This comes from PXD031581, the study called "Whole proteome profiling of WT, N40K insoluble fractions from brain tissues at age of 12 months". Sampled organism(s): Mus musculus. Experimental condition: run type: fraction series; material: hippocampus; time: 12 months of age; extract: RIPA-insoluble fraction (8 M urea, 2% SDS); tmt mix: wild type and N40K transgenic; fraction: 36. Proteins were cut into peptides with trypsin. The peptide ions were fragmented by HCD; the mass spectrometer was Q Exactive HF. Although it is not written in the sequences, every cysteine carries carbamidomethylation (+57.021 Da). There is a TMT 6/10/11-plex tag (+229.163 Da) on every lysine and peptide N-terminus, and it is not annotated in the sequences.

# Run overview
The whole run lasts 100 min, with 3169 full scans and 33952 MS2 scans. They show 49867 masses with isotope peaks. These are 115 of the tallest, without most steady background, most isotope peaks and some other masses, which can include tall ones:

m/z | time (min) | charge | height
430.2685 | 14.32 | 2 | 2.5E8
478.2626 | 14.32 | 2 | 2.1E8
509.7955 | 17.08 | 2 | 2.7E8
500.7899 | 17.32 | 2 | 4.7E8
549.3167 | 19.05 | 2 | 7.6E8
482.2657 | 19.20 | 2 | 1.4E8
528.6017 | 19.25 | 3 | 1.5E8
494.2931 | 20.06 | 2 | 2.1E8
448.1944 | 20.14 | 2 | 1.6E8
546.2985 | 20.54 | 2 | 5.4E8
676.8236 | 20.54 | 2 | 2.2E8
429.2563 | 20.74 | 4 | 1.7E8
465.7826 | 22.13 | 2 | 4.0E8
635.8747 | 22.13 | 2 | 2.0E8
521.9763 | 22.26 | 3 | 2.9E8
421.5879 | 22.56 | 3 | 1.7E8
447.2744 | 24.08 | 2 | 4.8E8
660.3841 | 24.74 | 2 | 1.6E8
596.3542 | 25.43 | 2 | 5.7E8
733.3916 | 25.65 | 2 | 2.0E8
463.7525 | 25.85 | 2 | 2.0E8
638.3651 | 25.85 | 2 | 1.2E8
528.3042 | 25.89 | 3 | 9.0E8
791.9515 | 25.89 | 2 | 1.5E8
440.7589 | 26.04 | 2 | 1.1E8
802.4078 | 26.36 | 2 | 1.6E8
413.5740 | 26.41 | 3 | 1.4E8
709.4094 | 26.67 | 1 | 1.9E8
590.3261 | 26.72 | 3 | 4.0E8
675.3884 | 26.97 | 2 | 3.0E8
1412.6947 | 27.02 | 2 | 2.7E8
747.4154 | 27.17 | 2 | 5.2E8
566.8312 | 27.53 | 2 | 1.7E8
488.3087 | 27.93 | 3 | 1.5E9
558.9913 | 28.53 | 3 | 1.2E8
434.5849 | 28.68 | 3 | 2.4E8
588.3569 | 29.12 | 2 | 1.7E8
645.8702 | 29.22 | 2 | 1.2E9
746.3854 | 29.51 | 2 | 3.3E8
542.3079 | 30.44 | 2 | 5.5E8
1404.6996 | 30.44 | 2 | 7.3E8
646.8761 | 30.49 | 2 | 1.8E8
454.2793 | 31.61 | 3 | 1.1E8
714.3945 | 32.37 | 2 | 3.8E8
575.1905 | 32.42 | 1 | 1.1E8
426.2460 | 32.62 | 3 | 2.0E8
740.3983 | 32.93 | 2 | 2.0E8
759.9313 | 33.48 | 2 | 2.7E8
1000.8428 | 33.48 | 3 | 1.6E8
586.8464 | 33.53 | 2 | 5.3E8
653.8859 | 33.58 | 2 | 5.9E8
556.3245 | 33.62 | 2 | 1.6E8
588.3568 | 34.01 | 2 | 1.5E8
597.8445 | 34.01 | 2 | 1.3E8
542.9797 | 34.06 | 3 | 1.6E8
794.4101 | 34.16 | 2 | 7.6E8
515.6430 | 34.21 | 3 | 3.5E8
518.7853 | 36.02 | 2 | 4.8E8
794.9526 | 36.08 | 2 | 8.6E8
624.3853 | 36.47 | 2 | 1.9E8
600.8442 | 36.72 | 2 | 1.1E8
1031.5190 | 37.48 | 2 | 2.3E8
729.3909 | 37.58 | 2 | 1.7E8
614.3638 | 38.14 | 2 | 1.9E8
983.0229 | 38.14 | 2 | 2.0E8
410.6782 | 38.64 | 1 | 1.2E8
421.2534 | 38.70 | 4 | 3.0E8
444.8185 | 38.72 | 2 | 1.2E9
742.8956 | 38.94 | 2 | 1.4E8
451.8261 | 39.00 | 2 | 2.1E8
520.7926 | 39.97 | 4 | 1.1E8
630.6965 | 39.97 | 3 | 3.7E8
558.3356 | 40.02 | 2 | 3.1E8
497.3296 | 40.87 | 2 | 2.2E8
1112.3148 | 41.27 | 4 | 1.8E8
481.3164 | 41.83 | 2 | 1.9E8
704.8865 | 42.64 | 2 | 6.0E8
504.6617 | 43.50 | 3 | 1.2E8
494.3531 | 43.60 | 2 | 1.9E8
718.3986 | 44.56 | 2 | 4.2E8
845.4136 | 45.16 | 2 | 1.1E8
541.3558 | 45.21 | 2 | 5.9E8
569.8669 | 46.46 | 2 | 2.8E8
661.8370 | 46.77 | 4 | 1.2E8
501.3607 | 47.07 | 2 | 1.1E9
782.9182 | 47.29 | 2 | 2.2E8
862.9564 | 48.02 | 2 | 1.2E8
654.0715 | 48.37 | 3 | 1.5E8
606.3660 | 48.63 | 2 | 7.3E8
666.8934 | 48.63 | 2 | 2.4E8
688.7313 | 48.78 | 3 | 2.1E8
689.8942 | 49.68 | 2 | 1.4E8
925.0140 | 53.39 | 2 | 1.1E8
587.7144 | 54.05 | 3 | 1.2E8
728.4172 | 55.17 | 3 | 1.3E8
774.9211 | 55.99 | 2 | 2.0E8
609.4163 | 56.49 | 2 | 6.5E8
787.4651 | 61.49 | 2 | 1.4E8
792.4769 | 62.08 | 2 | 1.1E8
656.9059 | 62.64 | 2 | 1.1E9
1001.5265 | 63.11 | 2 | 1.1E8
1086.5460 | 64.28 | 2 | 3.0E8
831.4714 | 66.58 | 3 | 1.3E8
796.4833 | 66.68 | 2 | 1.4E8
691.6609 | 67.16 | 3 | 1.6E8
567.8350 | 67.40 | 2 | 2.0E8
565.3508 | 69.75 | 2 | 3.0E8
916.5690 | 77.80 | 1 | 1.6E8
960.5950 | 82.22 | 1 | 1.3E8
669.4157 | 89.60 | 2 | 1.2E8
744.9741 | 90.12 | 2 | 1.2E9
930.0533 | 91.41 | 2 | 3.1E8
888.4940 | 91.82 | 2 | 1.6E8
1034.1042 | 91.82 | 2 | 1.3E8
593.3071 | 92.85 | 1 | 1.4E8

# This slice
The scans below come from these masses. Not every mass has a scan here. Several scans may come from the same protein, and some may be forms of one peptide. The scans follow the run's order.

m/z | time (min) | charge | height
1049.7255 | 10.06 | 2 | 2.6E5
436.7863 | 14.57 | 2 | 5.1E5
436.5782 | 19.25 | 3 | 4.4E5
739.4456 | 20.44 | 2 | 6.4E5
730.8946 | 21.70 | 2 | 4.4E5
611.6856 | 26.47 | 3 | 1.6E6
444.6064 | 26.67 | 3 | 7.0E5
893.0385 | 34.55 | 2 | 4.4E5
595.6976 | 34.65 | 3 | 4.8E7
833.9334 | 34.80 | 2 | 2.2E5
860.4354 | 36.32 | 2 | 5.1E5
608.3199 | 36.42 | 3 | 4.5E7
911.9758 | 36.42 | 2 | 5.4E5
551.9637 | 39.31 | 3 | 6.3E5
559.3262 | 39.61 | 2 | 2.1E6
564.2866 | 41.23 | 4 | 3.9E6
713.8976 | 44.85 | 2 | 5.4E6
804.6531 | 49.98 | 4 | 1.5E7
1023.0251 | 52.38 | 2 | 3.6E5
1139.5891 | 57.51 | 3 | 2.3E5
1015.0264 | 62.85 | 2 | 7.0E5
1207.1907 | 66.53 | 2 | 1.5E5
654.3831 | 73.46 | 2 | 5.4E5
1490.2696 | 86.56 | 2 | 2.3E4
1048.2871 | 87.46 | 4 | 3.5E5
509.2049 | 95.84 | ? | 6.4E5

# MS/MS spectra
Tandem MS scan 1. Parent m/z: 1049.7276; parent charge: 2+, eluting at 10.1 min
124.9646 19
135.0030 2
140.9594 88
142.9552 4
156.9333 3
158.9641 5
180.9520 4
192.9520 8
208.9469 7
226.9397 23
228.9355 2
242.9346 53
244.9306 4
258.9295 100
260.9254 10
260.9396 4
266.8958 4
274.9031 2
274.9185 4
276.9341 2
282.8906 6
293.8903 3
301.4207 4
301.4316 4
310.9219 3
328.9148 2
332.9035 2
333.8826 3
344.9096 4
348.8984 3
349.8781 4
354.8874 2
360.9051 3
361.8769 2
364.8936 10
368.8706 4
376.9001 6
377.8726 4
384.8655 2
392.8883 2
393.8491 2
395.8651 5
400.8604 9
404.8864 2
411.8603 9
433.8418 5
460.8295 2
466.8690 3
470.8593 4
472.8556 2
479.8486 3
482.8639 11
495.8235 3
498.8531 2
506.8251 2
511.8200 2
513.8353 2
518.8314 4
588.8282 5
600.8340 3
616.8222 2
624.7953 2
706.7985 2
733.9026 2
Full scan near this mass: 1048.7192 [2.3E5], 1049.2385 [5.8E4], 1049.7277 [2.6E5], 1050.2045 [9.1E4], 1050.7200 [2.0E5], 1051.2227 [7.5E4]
Peak identities: nothing assigned
Rank 1: not identified

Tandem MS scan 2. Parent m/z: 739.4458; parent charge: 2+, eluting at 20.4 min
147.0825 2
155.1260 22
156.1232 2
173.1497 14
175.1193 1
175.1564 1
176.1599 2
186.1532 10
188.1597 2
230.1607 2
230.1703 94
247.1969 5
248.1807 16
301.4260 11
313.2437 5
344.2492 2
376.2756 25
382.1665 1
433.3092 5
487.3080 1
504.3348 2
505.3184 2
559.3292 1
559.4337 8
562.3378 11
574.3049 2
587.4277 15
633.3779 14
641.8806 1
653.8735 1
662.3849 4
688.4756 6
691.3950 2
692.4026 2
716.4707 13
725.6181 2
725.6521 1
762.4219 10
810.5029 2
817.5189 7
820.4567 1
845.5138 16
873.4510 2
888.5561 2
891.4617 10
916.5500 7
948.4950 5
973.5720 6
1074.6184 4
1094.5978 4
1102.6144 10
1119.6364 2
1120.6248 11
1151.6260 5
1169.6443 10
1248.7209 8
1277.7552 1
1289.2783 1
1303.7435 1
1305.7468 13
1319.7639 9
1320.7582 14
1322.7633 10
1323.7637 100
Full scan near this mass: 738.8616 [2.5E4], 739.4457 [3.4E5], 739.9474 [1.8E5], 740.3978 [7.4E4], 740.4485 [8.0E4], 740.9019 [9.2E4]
Peak identities:
tag ion: 230.1703
y1: 376.2756
b3: 845.5138
b1: 587.4277
y4: 633.3779
b2: 716.4707
y3: 562.3378
b6: 1102.6144
y6: 891.4617
y5: 762.4219
a1: 559.4337
a3: 817.5189
b4: 916.5500
a2: 688.4756
b5: 973.5720
a6: 1074.6184
y6-H2O: 873.4510
y2: 505.3184
a4: 888.5561
y2-H2O: 487.3080
Rank 1: KEEAGEK, 0.99

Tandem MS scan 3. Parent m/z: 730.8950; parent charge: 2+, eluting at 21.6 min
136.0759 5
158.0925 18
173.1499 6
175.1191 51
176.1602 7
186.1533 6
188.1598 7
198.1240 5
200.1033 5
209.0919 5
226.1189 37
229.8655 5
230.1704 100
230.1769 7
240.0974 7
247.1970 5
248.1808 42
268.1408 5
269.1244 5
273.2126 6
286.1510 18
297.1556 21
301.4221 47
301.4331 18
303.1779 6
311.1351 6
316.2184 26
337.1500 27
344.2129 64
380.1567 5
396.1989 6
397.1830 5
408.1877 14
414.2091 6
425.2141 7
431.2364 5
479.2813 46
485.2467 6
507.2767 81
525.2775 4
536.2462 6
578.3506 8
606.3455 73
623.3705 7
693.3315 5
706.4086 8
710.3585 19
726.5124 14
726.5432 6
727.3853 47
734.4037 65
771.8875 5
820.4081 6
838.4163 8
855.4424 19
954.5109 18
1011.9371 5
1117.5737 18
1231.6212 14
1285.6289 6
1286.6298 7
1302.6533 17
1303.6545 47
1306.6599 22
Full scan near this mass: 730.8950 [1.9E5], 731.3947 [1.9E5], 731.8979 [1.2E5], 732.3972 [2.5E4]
Peak identities:
tag ion: 230.1704
b2: 507.2767
b3: 606.3455
b4: 734.4037
b1: 344.2129
y1: 175.1191
y6: 727.3853
a2: 479.2813
QP internal: 226.1189
a1: 316.2184
PQA internal: 297.1556
y6-NH3: 710.3585
y7: 855.4424
y9: 1117.5737
y1-NH3: 158.0925
y8: 954.5109
y2-NH3: 286.1510
a4: 706.4086
y7-NH3: 838.4163
a3: 578.3506
QPQA internal: 425.2141
y3-NH3: 414.2091
y4-NH3: 485.2467
y2: 303.1779
y3: 431.2364
QP-CO internal: 198.1240
QA internal: 200.1033
immonium Y: 136.0759
Rank 1: NYVQPQAQQR, 0.99

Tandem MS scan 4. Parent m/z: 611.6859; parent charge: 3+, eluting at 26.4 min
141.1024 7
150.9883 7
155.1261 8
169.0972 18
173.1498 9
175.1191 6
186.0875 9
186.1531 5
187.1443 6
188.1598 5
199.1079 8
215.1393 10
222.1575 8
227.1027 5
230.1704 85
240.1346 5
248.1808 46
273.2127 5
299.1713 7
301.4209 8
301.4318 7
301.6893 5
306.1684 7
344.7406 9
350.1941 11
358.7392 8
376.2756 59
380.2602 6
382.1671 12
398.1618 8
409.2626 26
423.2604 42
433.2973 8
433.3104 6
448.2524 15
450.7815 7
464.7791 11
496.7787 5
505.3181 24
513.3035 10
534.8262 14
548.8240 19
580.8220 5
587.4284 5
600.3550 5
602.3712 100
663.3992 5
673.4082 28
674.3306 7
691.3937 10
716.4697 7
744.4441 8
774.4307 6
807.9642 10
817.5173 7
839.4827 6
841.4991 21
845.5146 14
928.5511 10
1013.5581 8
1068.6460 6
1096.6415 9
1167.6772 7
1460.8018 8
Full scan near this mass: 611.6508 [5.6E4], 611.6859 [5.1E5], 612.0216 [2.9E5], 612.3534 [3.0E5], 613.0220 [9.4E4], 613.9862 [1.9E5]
Peak identities:
y3: 602.3712
tag ion: 230.1704
y1: 376.2756
b3++: 423.2604
y4: 673.4082
y2: 505.3181
y6: 841.4991
b3: 845.5146
b4-CH4SO: 928.5511
b6-CH4SO: 1096.6415
b2++: 358.7392
y5: 744.4441
a3: 817.5173
b7-CH4SO: 1167.6772
b2: 716.4697
b6++: 580.8220
b4++: 496.7787
y3++: 301.6893
b1: 587.4284
PAA internal: 240.1346
Rank 1: KEEM[Oxidation]PAAPEK, 0.99

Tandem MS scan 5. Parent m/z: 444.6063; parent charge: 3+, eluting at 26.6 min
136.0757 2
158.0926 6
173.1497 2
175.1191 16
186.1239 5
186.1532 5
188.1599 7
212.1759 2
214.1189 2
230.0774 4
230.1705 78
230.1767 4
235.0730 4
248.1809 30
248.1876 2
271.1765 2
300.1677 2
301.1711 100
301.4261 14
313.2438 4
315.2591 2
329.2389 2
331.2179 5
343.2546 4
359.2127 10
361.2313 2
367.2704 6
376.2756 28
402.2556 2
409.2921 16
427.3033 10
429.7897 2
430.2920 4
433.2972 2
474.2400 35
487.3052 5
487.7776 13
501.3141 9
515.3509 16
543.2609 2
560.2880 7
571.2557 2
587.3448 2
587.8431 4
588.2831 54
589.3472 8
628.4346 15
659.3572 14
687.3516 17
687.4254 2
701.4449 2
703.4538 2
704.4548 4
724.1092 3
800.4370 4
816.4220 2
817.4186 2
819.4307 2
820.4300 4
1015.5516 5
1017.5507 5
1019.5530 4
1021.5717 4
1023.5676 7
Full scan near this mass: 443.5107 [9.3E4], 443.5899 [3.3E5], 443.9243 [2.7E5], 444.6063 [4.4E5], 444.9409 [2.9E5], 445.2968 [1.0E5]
Peak identities:
tag ion: 230.1705
b3: 588.2831
b2: 474.2400
y1: 376.2756
b4: 687.3516
y2-NH3: 515.3509
y3-NH3: 628.4346
a4: 659.3572
b1: 359.2127
a3: 560.2880
a1: 331.2179
y6++: 487.3052
b5: 800.4370
y5++: 429.7897
b3-NH3: 571.2557
Rank 1: EDNVIRK, 0.99

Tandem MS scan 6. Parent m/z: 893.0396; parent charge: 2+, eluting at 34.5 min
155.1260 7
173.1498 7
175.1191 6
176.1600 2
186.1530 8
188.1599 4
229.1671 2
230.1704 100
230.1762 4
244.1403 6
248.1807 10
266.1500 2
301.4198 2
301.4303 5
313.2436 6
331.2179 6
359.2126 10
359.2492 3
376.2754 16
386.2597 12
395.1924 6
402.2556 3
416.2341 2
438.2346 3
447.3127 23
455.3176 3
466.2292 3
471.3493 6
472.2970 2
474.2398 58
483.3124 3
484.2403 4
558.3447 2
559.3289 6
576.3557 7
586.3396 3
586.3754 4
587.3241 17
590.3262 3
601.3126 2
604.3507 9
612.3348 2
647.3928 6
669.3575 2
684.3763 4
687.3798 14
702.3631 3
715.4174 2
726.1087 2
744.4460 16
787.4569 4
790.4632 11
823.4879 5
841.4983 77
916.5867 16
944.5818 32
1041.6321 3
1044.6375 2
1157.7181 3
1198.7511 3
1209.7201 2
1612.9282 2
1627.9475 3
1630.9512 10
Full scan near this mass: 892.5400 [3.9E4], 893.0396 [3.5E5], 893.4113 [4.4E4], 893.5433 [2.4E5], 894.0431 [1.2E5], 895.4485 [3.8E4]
Peak identities:
tag ion: 230.1704
y6: 841.4983
b2: 474.2398
b4: 944.5818
y2: 447.3127
b3: 587.3241
y5: 744.4460
y1: 376.2754
a4: 916.5867
b1: 359.2126
y3: 576.3557
PPAE internal: 395.1924
y4: 647.3928
IK internal: 471.3493
a1: 331.2179
a3: 559.3289
y6-H2O: 823.4879
DIK internal: 586.3754
PPAEA internal: 466.2292
b5: 1041.6321
KP internal: 455.3176
y7: 1198.7511
y1-NH3: 359.2492
y3-H2O: 558.3447
PPA internal: 266.1500
b7: 1209.7201
Rank 1: EDIKPPAEAK, 0.99

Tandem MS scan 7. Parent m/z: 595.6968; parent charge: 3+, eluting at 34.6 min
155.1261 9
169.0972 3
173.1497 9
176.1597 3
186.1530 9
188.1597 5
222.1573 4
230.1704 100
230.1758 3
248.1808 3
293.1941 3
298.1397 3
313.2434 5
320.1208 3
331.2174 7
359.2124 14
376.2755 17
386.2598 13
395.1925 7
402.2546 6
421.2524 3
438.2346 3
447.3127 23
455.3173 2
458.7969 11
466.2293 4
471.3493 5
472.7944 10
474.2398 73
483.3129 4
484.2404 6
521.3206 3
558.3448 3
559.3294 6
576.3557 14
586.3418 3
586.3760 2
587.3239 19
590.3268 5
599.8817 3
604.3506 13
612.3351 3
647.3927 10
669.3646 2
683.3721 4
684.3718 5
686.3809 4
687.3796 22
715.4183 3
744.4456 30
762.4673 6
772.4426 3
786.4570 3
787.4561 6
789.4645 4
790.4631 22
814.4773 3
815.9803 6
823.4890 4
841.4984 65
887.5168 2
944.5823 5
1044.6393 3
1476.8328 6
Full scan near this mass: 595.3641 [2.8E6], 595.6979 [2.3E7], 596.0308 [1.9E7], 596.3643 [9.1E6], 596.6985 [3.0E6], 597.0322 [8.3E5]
Same neutral mass as scan 6, in a different charge state and at about the same time. The peaks in common include scan 6's b3, b4, y1, y2, y3, y4, y5 and y6.
Peak identities:
tag ion: 230.1704
b2: 474.2398
y6: 841.4984
y5: 744.4456
y2: 447.3127
b3: 587.3239
y1: 376.2755
y3: 576.3557
b1: 359.2124
y4: 647.3927
b4++: 472.7944
a1: 331.2174
PPAE internal: 395.1925
a3: 559.3294
b4: 944.5823
IK internal: 471.3493
PPAEA internal: 466.2293
y6-H2O: 823.4890
y6++: 421.2524
PAE internal: 298.1397
PA internal: 169.0972
y7++: 599.8817
y3-H2O: 558.3448
b5++: 521.3206
KP internal: 455.3173
DIK internal: 586.3760
Rank 1: EDIKPPAEAK, 0.99

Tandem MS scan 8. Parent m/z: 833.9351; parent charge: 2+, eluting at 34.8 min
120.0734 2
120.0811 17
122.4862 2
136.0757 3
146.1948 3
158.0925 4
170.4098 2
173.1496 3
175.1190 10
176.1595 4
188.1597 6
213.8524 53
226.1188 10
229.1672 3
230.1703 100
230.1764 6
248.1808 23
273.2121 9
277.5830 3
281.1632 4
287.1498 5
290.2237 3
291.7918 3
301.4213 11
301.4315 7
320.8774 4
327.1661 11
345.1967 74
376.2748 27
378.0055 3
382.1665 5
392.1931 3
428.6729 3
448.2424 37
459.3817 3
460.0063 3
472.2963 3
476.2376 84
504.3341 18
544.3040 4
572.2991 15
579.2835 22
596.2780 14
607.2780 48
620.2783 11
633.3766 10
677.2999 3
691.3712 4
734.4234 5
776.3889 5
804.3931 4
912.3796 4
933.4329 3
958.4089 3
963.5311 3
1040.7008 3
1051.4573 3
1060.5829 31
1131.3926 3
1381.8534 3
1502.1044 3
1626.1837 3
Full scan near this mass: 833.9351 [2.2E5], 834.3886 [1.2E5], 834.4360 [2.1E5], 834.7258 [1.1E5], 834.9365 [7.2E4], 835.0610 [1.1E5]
Peak identities:
tag ion: 230.1703
b2: 476.2376
b1: 345.1967
b3: 607.2780
a2: 448.2424
y7: 1060.5829
y1: 376.2748
a3: 579.2835
y2: 504.3341
PQT internal: 327.1661
y3: 633.3766
PQ internal: 226.1188
y4: 734.4234
b6: 933.4329
y6: 963.5311
Rank 1: DMMPQTTEQK, 0.99

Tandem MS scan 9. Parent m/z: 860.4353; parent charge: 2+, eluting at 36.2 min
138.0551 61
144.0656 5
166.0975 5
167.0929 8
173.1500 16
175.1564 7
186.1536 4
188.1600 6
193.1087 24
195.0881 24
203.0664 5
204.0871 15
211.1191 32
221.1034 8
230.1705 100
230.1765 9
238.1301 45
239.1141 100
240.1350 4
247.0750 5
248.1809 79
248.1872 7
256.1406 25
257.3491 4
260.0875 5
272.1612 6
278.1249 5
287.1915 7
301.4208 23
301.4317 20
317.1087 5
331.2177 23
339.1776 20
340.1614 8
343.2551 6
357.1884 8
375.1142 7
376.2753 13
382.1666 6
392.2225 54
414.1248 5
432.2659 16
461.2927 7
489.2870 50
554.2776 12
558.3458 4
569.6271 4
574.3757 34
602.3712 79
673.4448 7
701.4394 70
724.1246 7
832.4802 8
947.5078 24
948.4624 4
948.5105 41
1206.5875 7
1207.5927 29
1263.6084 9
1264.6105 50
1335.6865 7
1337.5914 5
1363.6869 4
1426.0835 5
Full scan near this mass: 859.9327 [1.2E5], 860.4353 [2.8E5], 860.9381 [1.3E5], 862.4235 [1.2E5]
Peak identities:
y2-H2O: 239.1141
tag ion: 230.1705
b4: 602.3712
b5: 701.4394
b3: 489.2870
a4: 574.3757
b7: 947.5078
b1: 331.2177
b2: 432.2659
b11: 1263.6084
y3-H2O: 340.1614
b6: 832.4802
a3: 461.2927
b10: 1206.5875
a5: 673.4448
DSGD internal: 375.1142
TGI internal: 272.1612
SGDG internal: 317.1087
DSG internal: 260.0875
Rank 1: TTGIVMDSGDGVTHT, 0.90

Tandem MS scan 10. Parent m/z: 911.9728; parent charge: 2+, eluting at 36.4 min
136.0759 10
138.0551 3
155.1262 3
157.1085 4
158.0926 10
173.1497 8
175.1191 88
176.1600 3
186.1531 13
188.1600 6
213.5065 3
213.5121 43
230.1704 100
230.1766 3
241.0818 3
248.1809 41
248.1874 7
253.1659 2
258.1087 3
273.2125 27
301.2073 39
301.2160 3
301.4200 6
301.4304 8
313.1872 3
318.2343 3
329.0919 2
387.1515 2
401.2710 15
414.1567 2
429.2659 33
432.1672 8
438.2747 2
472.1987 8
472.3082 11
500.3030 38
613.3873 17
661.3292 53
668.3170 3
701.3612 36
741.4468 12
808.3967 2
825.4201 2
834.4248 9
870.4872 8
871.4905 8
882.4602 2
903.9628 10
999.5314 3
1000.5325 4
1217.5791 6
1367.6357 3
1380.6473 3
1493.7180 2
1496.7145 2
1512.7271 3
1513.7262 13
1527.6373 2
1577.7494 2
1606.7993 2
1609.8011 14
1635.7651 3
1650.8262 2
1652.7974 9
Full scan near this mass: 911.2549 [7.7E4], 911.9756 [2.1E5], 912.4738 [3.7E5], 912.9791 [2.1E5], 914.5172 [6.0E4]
Peak identities:
tag ion: 230.1704
y1: 175.1191
b1: 301.2073
b3: 500.3030
b2: 429.2659
a1: 273.2125
b4: 613.3873
a2: 401.2710
b5: 741.4468
a3: 472.3082
y1-NH3: 158.0926
immonium Y: 136.0759
b6 iso1: 871.4905
b6: 870.4872
y1-H2O: 157.1085
b7: 999.5314
QAL internal: 313.1872
QEE internal: 387.1515
Rank 1: AQALQEECGYLRR, 0.99

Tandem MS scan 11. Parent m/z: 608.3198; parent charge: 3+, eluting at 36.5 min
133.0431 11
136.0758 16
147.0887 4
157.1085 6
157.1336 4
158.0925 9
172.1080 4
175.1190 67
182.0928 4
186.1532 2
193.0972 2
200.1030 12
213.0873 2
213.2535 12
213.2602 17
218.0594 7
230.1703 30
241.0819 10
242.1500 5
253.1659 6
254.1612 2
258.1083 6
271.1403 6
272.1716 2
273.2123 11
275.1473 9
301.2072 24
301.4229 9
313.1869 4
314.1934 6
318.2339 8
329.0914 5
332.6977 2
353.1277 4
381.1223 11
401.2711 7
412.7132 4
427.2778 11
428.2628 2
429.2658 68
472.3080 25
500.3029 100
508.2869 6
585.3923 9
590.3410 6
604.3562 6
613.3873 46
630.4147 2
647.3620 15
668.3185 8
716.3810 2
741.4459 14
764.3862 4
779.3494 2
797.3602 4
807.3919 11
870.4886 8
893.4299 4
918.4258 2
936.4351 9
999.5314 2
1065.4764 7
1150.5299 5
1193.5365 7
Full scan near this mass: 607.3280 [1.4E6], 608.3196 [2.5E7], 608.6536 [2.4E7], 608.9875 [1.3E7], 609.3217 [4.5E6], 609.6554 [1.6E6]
Same neutral mass as scan 10, in a different charge state and at about the same time. The peaks in common include that scan's b1, b2, b3, b4, b5, b6, b7 and y1.
Peak identities:
b3: 500.3029
b2: 429.2658
y1: 175.1190
b4: 613.3873
tag ion: 230.1703
a3: 472.3080
b1: 301.2072
immonium Y: 136.0758
y5-NH3: 647.3620
b5: 741.4459
QA internal: 200.1030
CGY internal: 381.1223
a1: 273.2123
immonium C(cam): 133.0431
y3-NH3: 427.2778
y6-NH3: 807.3919
a4: 585.3923
y1-NH3: 158.0925
y7-NH3: 936.4351
b6: 870.4886
CG internal: 218.0594
y9-NH3: 1193.5365
a2: 401.2711
y8-NH3: 1065.4764
y1-H2O: 157.1085
y4-NH3: 590.3410
QE internal: 258.1083
y2-NH3: 314.1934
LQ internal: 242.1500
y6++: 412.7132
QAL internal: 313.1869
QA-CO internal: 172.1080
y5++: 332.6977
b7: 999.5314
Rank 1: AQALQEECGYLRR, 0.99

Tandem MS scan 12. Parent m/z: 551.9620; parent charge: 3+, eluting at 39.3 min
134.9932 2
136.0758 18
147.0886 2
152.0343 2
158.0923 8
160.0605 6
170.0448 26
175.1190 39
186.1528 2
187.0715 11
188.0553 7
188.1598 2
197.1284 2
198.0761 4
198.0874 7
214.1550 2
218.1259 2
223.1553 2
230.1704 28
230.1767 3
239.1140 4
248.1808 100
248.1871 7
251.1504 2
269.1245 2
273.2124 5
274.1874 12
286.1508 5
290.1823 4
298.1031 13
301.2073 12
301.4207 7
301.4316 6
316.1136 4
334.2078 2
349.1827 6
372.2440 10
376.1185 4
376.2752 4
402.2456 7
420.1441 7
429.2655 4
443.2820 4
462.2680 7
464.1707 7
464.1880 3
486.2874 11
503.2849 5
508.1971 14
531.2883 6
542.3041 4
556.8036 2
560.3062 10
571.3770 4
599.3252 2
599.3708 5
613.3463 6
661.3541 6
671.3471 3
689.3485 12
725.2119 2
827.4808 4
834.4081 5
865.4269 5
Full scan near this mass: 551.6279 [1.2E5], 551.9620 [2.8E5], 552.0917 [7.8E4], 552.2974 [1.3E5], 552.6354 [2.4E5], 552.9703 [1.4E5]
Peak identities:
y1: 175.1190
tag ion: 230.1704
immonium Y: 136.0758
y2: 274.1874
b5: 689.3485
b1: 301.2073
b2: 372.2440
b4: 560.3062
y1-NH3: 158.0923
a5: 661.3541
a1: 273.2124
b3: 503.2849
y6-NH3: 834.4081
Rank 1: AAMGELYEREVR at M+1, 0.99

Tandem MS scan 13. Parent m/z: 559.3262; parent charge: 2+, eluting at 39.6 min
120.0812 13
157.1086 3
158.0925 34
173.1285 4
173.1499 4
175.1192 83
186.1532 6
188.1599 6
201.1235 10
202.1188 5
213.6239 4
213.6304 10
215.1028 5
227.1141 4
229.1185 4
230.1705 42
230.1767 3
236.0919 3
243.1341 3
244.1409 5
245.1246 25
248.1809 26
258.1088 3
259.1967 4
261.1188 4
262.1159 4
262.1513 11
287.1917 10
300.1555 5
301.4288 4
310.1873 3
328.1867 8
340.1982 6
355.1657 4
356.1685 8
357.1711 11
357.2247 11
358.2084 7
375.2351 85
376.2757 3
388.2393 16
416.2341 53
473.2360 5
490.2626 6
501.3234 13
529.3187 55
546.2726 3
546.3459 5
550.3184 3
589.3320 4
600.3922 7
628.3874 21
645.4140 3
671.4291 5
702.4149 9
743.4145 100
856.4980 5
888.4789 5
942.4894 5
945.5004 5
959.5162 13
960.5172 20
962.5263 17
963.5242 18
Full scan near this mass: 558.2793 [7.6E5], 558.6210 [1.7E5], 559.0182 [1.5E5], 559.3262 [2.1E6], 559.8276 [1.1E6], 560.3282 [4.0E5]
Peak identities:
b5: 743.4145
y3: 375.2351
y1: 175.1192
b3: 529.3187
b2: 416.2341
tag ion: 230.1705
y1-NH3: 158.0925
y2-NH3: 245.1246
b4: 628.3874
a2: 388.2393
a3: 501.3234
y2: 262.1513
y3-H2O: 357.2247
LS internal: 201.1235
b1: 287.1917
y6: 702.4149
LVD internal: 328.1867
y3-NH3: 358.2084
a4: 600.3922
y4: 490.2626
y4-NH3: 473.2360
b6: 856.4980
VD internal: 215.1028
y2-H2O: 244.1409
a1: 259.1967
y5: 589.3320
DL internal: 229.1185
LS-CO internal: 173.1285
y1-H2O: 157.1086
EL internal: 243.1341
precursor-H2O++: 550.3184
Rank 1: GELVDLSR, 0.99

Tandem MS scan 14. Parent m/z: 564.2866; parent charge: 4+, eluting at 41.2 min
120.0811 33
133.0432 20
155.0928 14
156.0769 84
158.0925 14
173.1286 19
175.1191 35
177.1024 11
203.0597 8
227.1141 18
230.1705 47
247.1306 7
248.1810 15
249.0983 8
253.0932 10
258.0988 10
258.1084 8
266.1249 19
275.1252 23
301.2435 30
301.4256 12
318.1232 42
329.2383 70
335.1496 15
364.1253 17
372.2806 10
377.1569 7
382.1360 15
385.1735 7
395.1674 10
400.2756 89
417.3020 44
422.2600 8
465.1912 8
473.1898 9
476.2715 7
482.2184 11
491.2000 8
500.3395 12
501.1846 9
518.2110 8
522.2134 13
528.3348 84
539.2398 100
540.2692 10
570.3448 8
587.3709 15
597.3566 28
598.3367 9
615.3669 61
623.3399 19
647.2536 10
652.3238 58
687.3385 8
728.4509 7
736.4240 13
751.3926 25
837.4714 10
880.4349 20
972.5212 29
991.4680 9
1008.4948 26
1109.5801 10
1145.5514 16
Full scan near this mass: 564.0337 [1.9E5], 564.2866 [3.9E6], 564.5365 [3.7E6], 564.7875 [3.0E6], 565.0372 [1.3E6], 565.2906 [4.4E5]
Peak identities:
y4: 539.2398
b2: 400.2756
b3: 528.3348
b1: 329.2383
b4: 615.3669
y5: 652.3238
tag ion: 230.1705
y2-NH3: 318.1232
y1: 175.1191
immonium F: 120.0811
a1: 301.2435
b7: 972.5212
b4-H2O: 597.3566
y8: 1008.4948
y6: 751.3926
HH internal: 275.1252
immonium C(cam): 133.0432
y7: 880.4349
HQ internal: 266.1249
EDH-H2O internal: 364.1253
y9: 1145.5514
EDH internal: 382.1360
a4: 587.3709
y2: 335.1496
y1-NH3: 158.0925
y4-NH3: 522.2134
a3: 500.3395
y3: 482.2184
a2: 372.2806
b8: 1109.5801
DH internal: 253.0932
HQE internal: 395.1674
y8-NH3: 991.4680
b4-NH3: 598.3367
DHHQ internal: 518.2110
y3-NH3: 465.1912
QE internal: 258.1084
HQE-H2O internal: 377.1569
HH-CO internal: 247.1306
b5: 728.4509
Rank 1: VAQSIEDHHQEVIGFCR, 0.99

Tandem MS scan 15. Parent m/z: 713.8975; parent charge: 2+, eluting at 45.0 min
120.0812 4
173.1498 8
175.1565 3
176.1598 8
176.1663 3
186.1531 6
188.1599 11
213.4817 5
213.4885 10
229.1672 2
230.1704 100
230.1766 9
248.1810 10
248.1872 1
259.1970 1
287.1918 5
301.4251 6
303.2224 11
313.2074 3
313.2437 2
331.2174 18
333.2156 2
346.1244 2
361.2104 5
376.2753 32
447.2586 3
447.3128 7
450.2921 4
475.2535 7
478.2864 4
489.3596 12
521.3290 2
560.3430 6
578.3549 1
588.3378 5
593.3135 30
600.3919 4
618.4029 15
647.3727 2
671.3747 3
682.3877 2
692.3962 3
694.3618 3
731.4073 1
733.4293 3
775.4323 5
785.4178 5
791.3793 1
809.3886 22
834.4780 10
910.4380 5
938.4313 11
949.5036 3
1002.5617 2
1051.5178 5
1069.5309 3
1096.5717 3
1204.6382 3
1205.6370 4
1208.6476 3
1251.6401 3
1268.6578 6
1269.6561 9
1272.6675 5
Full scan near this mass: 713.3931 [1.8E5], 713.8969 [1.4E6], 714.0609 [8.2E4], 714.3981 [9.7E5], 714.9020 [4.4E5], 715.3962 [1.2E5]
Peak identities:
tag ion: 230.1704
y1: 376.2753
b3: 593.3135
b5: 809.3886
b1: 331.2174
y3: 618.4029
y2: 489.3596
b6: 938.4313
a1: 303.2224
y5: 834.4780
y6++: 475.2535
a6: 910.4380
b7: 1051.5178
b2: 478.2864
y3-H2O: 600.3919
immonium F: 120.0812
a2: 450.2921
y6: 949.5036
y4: 733.4293
y7: 1096.5717
b4: 694.3618
TDE internal: 346.1244
b5-H2O: 791.3793
Rank 1: TFDTDELK, 0.99

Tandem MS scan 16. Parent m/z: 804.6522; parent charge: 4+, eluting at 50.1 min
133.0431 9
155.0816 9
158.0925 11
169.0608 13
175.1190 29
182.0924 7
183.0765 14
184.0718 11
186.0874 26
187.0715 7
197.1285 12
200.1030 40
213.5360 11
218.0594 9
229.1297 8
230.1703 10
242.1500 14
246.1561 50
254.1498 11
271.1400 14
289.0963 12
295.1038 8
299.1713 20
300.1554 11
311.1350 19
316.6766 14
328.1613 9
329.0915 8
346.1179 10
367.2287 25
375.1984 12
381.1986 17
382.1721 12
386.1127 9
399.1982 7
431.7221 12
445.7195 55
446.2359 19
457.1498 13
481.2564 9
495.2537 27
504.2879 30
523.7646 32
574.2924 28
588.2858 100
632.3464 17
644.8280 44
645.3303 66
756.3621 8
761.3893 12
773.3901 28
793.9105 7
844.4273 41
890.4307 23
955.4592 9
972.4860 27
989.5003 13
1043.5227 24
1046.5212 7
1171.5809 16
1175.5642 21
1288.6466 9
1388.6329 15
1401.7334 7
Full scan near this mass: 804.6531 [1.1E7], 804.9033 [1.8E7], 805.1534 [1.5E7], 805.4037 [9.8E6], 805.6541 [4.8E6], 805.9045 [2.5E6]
Peak identities:
b8++: 588.2858
y6: 645.3303
b5++: 445.7195
y2: 246.1561
b9++: 644.8280
y8: 844.4273
AQ internal: 200.1030
b7++: 523.7646
b2: 504.2879
y1: 175.1190
y7: 773.3901
y5: 574.2924
b6++: 495.2537
y9: 972.4860
GQ internal: 186.0874
b1: 367.2287
y10: 1043.5227
b5: 890.4307
b8: 1175.5642
LGQ internal: 299.1713
y4: 446.2359
b3: 632.3464
b4++: 381.1986
y12: 1171.5809
y14: 1388.6329
b3++: 316.6766
QI internal: 242.1500
AAQ internal: 271.1400
GE-H2O internal: 169.0608
b6: 989.5003
b4: 761.3893
CGA internal: 289.0963
y3: 375.1984
GEL internal: 300.1554
y1-NH3: 158.0925
tag ion: 230.1703
QGC internal: 346.1179
QAQ internal: 328.1613
y9-NH3: 955.4592
immonium C(cam): 133.0431
GC internal: 218.0594
b9: 1288.6466
y7-NH3: 756.3621
y2-NH3: 229.1297
GE internal: 187.0715
b12++: 793.9105
b7: 1046.5212
AQAQ internal: 399.1982
b10: 1401.7334
Rank 1: HHQEEVGELLGQIQGCGAAQAQAQAEAR, 0.99

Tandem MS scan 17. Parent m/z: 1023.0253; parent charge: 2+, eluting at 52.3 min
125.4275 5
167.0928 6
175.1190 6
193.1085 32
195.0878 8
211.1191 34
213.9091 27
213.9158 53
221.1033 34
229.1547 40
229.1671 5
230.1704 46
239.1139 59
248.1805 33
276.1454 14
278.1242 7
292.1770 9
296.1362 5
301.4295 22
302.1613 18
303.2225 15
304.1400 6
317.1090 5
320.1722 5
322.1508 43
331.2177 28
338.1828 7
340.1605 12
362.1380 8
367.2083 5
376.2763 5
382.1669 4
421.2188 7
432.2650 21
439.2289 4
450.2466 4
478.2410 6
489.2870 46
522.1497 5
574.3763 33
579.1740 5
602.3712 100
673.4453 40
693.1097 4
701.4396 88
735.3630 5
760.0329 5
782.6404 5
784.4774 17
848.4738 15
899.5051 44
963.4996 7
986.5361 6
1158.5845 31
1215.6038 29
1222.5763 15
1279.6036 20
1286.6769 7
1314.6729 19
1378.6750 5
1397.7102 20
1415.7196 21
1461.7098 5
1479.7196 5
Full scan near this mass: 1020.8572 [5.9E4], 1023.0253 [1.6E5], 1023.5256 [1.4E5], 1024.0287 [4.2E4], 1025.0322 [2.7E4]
Against scan 9, this peptide measures about 325.18 Da heavier. Shared peaks include that scan's b1, b2, b3, b4 and b5.
Peak identities:
b4: 602.3712
b5: 701.4396
tag ion: 230.1704
b3: 489.2870
b7-CH4SO: 899.5051
THT-H2O internal: 322.1508
y2: 229.1547
a5: 673.4453
a4: 574.3763
b10-CH4SO: 1158.5845
b11-CH4SO: 1215.6038
b1: 331.2177
b2: 432.2650
b13-CH4SO: 1415.7196
b11: 1279.6036
b12-CH4SO: 1314.6729
b6-CH4SO: 784.4774
b6: 848.4738
b10: 1222.5763
a1: 303.2225
THT internal: 340.1605
VM[Oxidation]D internal: 362.1380
VTH internal: 338.1828
b7: 963.4996
b8-CH4SO: 986.5361
b13-H2O: 1461.7098
b13: 1479.7196
VTH-H2O internal: 320.1722
SGDG internal: 317.1090
b12: 1378.6750
VTHT internal: 439.2289
Rank 1: TTGIVM[Oxidation]DSGDGVTHTVPI, 0.99

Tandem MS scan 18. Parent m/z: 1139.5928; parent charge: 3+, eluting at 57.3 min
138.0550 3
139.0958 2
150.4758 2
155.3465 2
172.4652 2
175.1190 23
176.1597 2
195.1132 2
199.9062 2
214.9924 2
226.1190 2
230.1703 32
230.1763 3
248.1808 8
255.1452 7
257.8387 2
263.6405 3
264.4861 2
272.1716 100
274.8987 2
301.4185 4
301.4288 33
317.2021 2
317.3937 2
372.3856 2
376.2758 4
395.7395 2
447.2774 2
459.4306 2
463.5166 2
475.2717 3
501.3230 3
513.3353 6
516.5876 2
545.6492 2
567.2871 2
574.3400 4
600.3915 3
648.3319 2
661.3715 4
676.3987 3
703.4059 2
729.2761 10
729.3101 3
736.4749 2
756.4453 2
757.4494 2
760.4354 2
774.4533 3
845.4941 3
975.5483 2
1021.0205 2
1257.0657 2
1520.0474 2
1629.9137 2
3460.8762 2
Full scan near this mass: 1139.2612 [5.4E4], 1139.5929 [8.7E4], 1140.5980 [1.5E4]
Peak identities:
y2: 272.1716
tag ion: 230.1703
y1: 175.1190
y2-NH3: 255.1452
b4: 574.3400
b5: 661.3715
b3: 475.2717
b6: 774.4533
b7: 845.4941
b6-H2O iso1: 757.4494
b1: 317.2021
PQ internal: 226.1190
b6-H2O: 756.4453
a3: 447.2774
Rank 1: SSAVSLAENGVM[Oxidation]AEEKPVPQLNGSTGDPR at M+2, 0.35; alternatively SSAVSLAEN[Deamidated]GVM[Oxidation]AEEKPVPQLNGSTGDPR at M+1, 0.20; alternatively SSAVSLAENGVM[Oxidation]AEEKPVPQLN[Deamidated]GSTGDPR at M+1, 0.15; alternatively SSAVSLAENGVMAEEKP[Oxidation]VPQLNGSTGDPR at M+2, 0.10

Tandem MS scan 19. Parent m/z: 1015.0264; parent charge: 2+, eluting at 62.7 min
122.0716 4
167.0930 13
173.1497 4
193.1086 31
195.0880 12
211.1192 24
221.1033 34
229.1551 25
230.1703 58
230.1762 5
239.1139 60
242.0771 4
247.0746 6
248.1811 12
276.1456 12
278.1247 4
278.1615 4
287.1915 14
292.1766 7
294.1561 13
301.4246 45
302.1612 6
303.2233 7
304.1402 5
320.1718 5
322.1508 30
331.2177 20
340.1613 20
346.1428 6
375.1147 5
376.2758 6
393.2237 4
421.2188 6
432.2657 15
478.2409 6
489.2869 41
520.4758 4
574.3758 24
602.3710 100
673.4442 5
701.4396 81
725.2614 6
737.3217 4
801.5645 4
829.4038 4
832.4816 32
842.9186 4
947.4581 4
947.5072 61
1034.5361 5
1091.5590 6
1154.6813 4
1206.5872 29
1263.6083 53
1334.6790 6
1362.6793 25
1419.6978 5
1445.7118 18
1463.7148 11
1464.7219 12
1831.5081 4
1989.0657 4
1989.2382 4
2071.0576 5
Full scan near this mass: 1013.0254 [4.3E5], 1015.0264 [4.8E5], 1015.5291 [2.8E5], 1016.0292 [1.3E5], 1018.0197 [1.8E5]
Relative to scan 17, the neutral mass is about 16.00 Da lighter. The peaks in common include that scan's b1, b2, b3, b4, b5 and y2. Shifted by that mass: that scan's b6 to 832.4816, b7 to 947.5072, b10 to 1206.5872, b11 to 1263.6083, b12 to 1362.6793.
Peak identities:
b4: 602.3710
b5: 701.4396
b7: 947.5072
TH internal: 239.1139
tag ion: 230.1703
b11: 1263.6083
b3: 489.2869
TH-H2O internal: 221.1033
b6: 832.4816
THT-H2O internal: 322.1508
b10: 1206.5872
y2: 229.1551
b12: 1362.6793
a4: 574.3758
TH-CO internal: 211.1192
THT internal: 340.1613
b1: 331.2177
b13-H2O: 1445.7118
b2: 432.2657
b13 iso1: 1464.7219
b13: 1463.7148
a1: 303.2233
a12: 1334.6790
VMD internal: 346.1428
MD internal: 247.0746
b9: 1091.5590
b8: 1034.5361
DSGD internal: 375.1147
a5: 673.4442
Rank 1: TTGIVMDSGDGVTHTVPI, 0.99

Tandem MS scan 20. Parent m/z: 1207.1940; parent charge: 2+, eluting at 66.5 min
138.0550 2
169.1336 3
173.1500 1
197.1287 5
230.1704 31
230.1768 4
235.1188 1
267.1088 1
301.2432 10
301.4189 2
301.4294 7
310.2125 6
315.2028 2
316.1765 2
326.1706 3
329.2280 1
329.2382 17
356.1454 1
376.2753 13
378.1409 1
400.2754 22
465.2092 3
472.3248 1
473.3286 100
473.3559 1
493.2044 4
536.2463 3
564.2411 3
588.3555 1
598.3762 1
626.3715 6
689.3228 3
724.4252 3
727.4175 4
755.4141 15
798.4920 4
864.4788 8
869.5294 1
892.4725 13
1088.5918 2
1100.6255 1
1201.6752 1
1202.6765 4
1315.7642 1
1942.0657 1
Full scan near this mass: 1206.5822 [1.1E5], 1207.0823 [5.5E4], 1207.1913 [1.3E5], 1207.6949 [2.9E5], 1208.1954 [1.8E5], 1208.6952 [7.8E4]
Peak identities:
y2: 473.3286
tag ion: 230.1704
b2: 400.2754
b1: 329.2382
b5: 755.4141
y1: 376.2753
b6: 892.4725
a1: 301.2432
a6: 864.4788
b4: 626.3715
PVL internal: 310.2125
PV internal: 197.1287
a5: 727.4175
PEEH internal: 493.2044
y5: 798.4920
PV-CO internal: 169.1336
PLN[Deamidated] internal: 326.1706
PEEHPV internal: 689.3228
b8: 1088.5918
PEE internal: 356.1454
b9: 1201.6752
HP internal: 235.1188
a4: 598.3762
EH internal: 267.1088
y3: 588.3555
y6: 869.5294
Rank 1: VAPEEHPVLLTEAPLN[Deamidated]PK, 0.99

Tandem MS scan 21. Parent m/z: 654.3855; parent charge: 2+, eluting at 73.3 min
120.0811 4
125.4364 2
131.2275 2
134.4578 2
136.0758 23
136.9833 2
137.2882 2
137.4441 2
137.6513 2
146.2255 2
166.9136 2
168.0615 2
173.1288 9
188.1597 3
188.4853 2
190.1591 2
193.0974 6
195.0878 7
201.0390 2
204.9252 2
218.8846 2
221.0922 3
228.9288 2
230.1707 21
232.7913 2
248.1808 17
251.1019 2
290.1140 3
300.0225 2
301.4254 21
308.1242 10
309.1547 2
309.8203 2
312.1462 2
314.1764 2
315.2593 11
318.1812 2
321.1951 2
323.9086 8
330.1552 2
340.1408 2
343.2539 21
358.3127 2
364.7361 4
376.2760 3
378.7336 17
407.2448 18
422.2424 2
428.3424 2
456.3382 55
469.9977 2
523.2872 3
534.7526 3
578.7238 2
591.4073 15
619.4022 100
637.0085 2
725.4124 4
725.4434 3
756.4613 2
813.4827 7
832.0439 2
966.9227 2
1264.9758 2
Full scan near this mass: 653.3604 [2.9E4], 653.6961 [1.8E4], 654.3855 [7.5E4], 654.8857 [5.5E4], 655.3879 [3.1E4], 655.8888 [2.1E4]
Peak identities: nothing assigned
Rank 1: none found

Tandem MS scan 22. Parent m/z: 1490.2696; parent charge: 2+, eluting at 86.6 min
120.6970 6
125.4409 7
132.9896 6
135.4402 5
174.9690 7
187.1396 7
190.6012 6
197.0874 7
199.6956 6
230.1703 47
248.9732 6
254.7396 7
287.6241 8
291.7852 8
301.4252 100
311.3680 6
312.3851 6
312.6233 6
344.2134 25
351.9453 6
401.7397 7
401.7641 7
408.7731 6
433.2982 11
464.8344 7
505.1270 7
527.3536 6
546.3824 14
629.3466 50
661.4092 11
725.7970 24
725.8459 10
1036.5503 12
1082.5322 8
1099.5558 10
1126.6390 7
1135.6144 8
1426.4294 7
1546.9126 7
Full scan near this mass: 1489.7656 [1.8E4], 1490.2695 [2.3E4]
Peak identities:
b4: 629.3466
tag ion: 230.1703
b1: 344.2134
y3: 546.3824
y7: 1036.5503
y2: 433.2982
y4: 661.4092
b8: 1099.5558
b8-NH3: 1082.5322
Rank 1: NIGDINQDGYPDIAVGAPYDDLGK at M+1, 0.90

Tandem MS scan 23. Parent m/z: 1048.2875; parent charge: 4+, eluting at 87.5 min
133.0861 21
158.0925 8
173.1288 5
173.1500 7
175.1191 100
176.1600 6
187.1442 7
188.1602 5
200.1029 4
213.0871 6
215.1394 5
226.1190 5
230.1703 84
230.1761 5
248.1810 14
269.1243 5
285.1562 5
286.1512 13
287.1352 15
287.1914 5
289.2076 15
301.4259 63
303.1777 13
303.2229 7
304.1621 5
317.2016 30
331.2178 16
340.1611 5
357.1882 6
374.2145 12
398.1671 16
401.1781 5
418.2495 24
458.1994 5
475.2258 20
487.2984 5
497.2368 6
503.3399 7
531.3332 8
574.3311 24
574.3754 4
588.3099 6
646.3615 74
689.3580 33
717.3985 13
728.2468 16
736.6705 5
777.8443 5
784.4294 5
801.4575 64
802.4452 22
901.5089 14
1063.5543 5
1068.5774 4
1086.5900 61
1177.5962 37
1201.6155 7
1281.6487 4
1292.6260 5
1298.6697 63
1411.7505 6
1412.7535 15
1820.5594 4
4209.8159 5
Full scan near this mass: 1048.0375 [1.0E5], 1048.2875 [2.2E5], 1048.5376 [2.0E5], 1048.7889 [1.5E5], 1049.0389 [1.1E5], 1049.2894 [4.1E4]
Peak identities:
y1: 175.1191
tag ion: 230.1703
y12: 1298.6697
y10: 1086.5900
y6: 689.3580
y7: 802.4452
y4: 475.2258
PDGQ internal: 398.1671
y2-NH3: 287.1352
y8: 901.5089
y2-H2O: 286.1512
y1-NH3: 158.0925
y11: 1201.6155
PDGQV internal: 497.2368
y5: 588.3099
y13: 1411.7505
y3-NH3: 401.1781
y7-H2O: 784.4294
GQV internal: 285.1562
y2: 304.1621
y4-NH3: 458.1994
y12-NH3: 1281.6487
y10-H2O: 1068.5774
Rank 1: LDFEQEM[Oxidation]ATAASSSSLEKSYELPDGQVITIGNER, 0.90

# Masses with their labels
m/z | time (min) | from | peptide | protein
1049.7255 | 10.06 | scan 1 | unknown | -
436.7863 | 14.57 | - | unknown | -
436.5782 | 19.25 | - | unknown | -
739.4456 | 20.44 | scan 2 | KEEAGEK | Nefh
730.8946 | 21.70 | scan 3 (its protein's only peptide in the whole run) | NYVQPQAQQR | Sorbs1 (rests on one peptide)
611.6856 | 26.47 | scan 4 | KEEM[Oxidation]PAAPEK | Nefh
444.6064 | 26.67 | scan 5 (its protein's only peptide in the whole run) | EDNVIRK | Itga6 (rests on one peptide)
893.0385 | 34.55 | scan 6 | EDIKPPAEAK | Nefh
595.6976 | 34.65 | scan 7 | EDIKPPAEAK | Nefh
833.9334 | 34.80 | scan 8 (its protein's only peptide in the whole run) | DMMPQTTEQK | Synrg (rests on one peptide)
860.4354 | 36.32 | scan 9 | TTGIVMDSGDGVTHT | Actg1 (or a close relative)
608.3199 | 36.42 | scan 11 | AQALQEECGYLRR | Nefh
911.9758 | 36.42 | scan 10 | AQALQEECGYLRR | Nefh
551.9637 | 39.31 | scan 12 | AAMGELYEREVR at M+1 | Nefh
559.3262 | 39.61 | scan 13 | GELVDLSR | Cc2d1a
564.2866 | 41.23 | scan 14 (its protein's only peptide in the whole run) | VAQSIEDHHQEVIGFCR | FAM120A (rests on one peptide)
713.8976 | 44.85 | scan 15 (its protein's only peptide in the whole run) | TFDTDELK | Rtl8b (rests on one peptide)
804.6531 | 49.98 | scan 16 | HHQEEVGELLGQIQGCGAAQAQAQAEAR | Nefh
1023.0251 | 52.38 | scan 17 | TTGIVM[Oxidation]DSGDGVTHTVPI | Actg1 (or a close relative)
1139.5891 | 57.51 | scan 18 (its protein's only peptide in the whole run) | SSAVSLAENGVM[Oxidation]AEEKPVPQLNGSTGDPR at M+2 (only a guess) | FAM120A, if the peptide is right (rests on one peptide)
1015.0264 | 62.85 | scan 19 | TTGIVMDSGDGVTHTVPI | Actg1 (or a close relative)
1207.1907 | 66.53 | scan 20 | VAPEEHPVLLTEAPLN[Deamidated]PK | Actg1 (or a close relative)
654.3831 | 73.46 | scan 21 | unknown | -
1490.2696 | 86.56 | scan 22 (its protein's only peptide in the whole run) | NIGDINQDGYPDIAVGAPYDDLGK at M+1 | Itga6 (rests on one peptide)
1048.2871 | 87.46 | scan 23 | LDFEQEM[Oxidation]ATAASSSSLEKSYELPDGQVITIGNER | Actg1 (or a close relative)
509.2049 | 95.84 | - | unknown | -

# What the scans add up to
- Scans 2, 4, 6, 7, 10, 11, 12 and 16: 6 peptides of Neurofilament heavy polypeptide (Nefh, P19246). These scans cover residues 138-149, 218-258, 799-808, 953-959 and 1011-1020 of its 1090 residues.
- Scans 5 and 22: 2 peptides of Integrin alpha-6 (Itga6, Q61739). These scans cover residues 30-36 and 383-406 of its 1091 residues.
- Scans 9, 17, 19, 20 and 23: 4 peptides of Actin, cytoplasmic 2 (Actg1, P63260). These scans cover residues 96-113, 148-165 and 221-254 of its 375 residues. Each could also come from a close relative.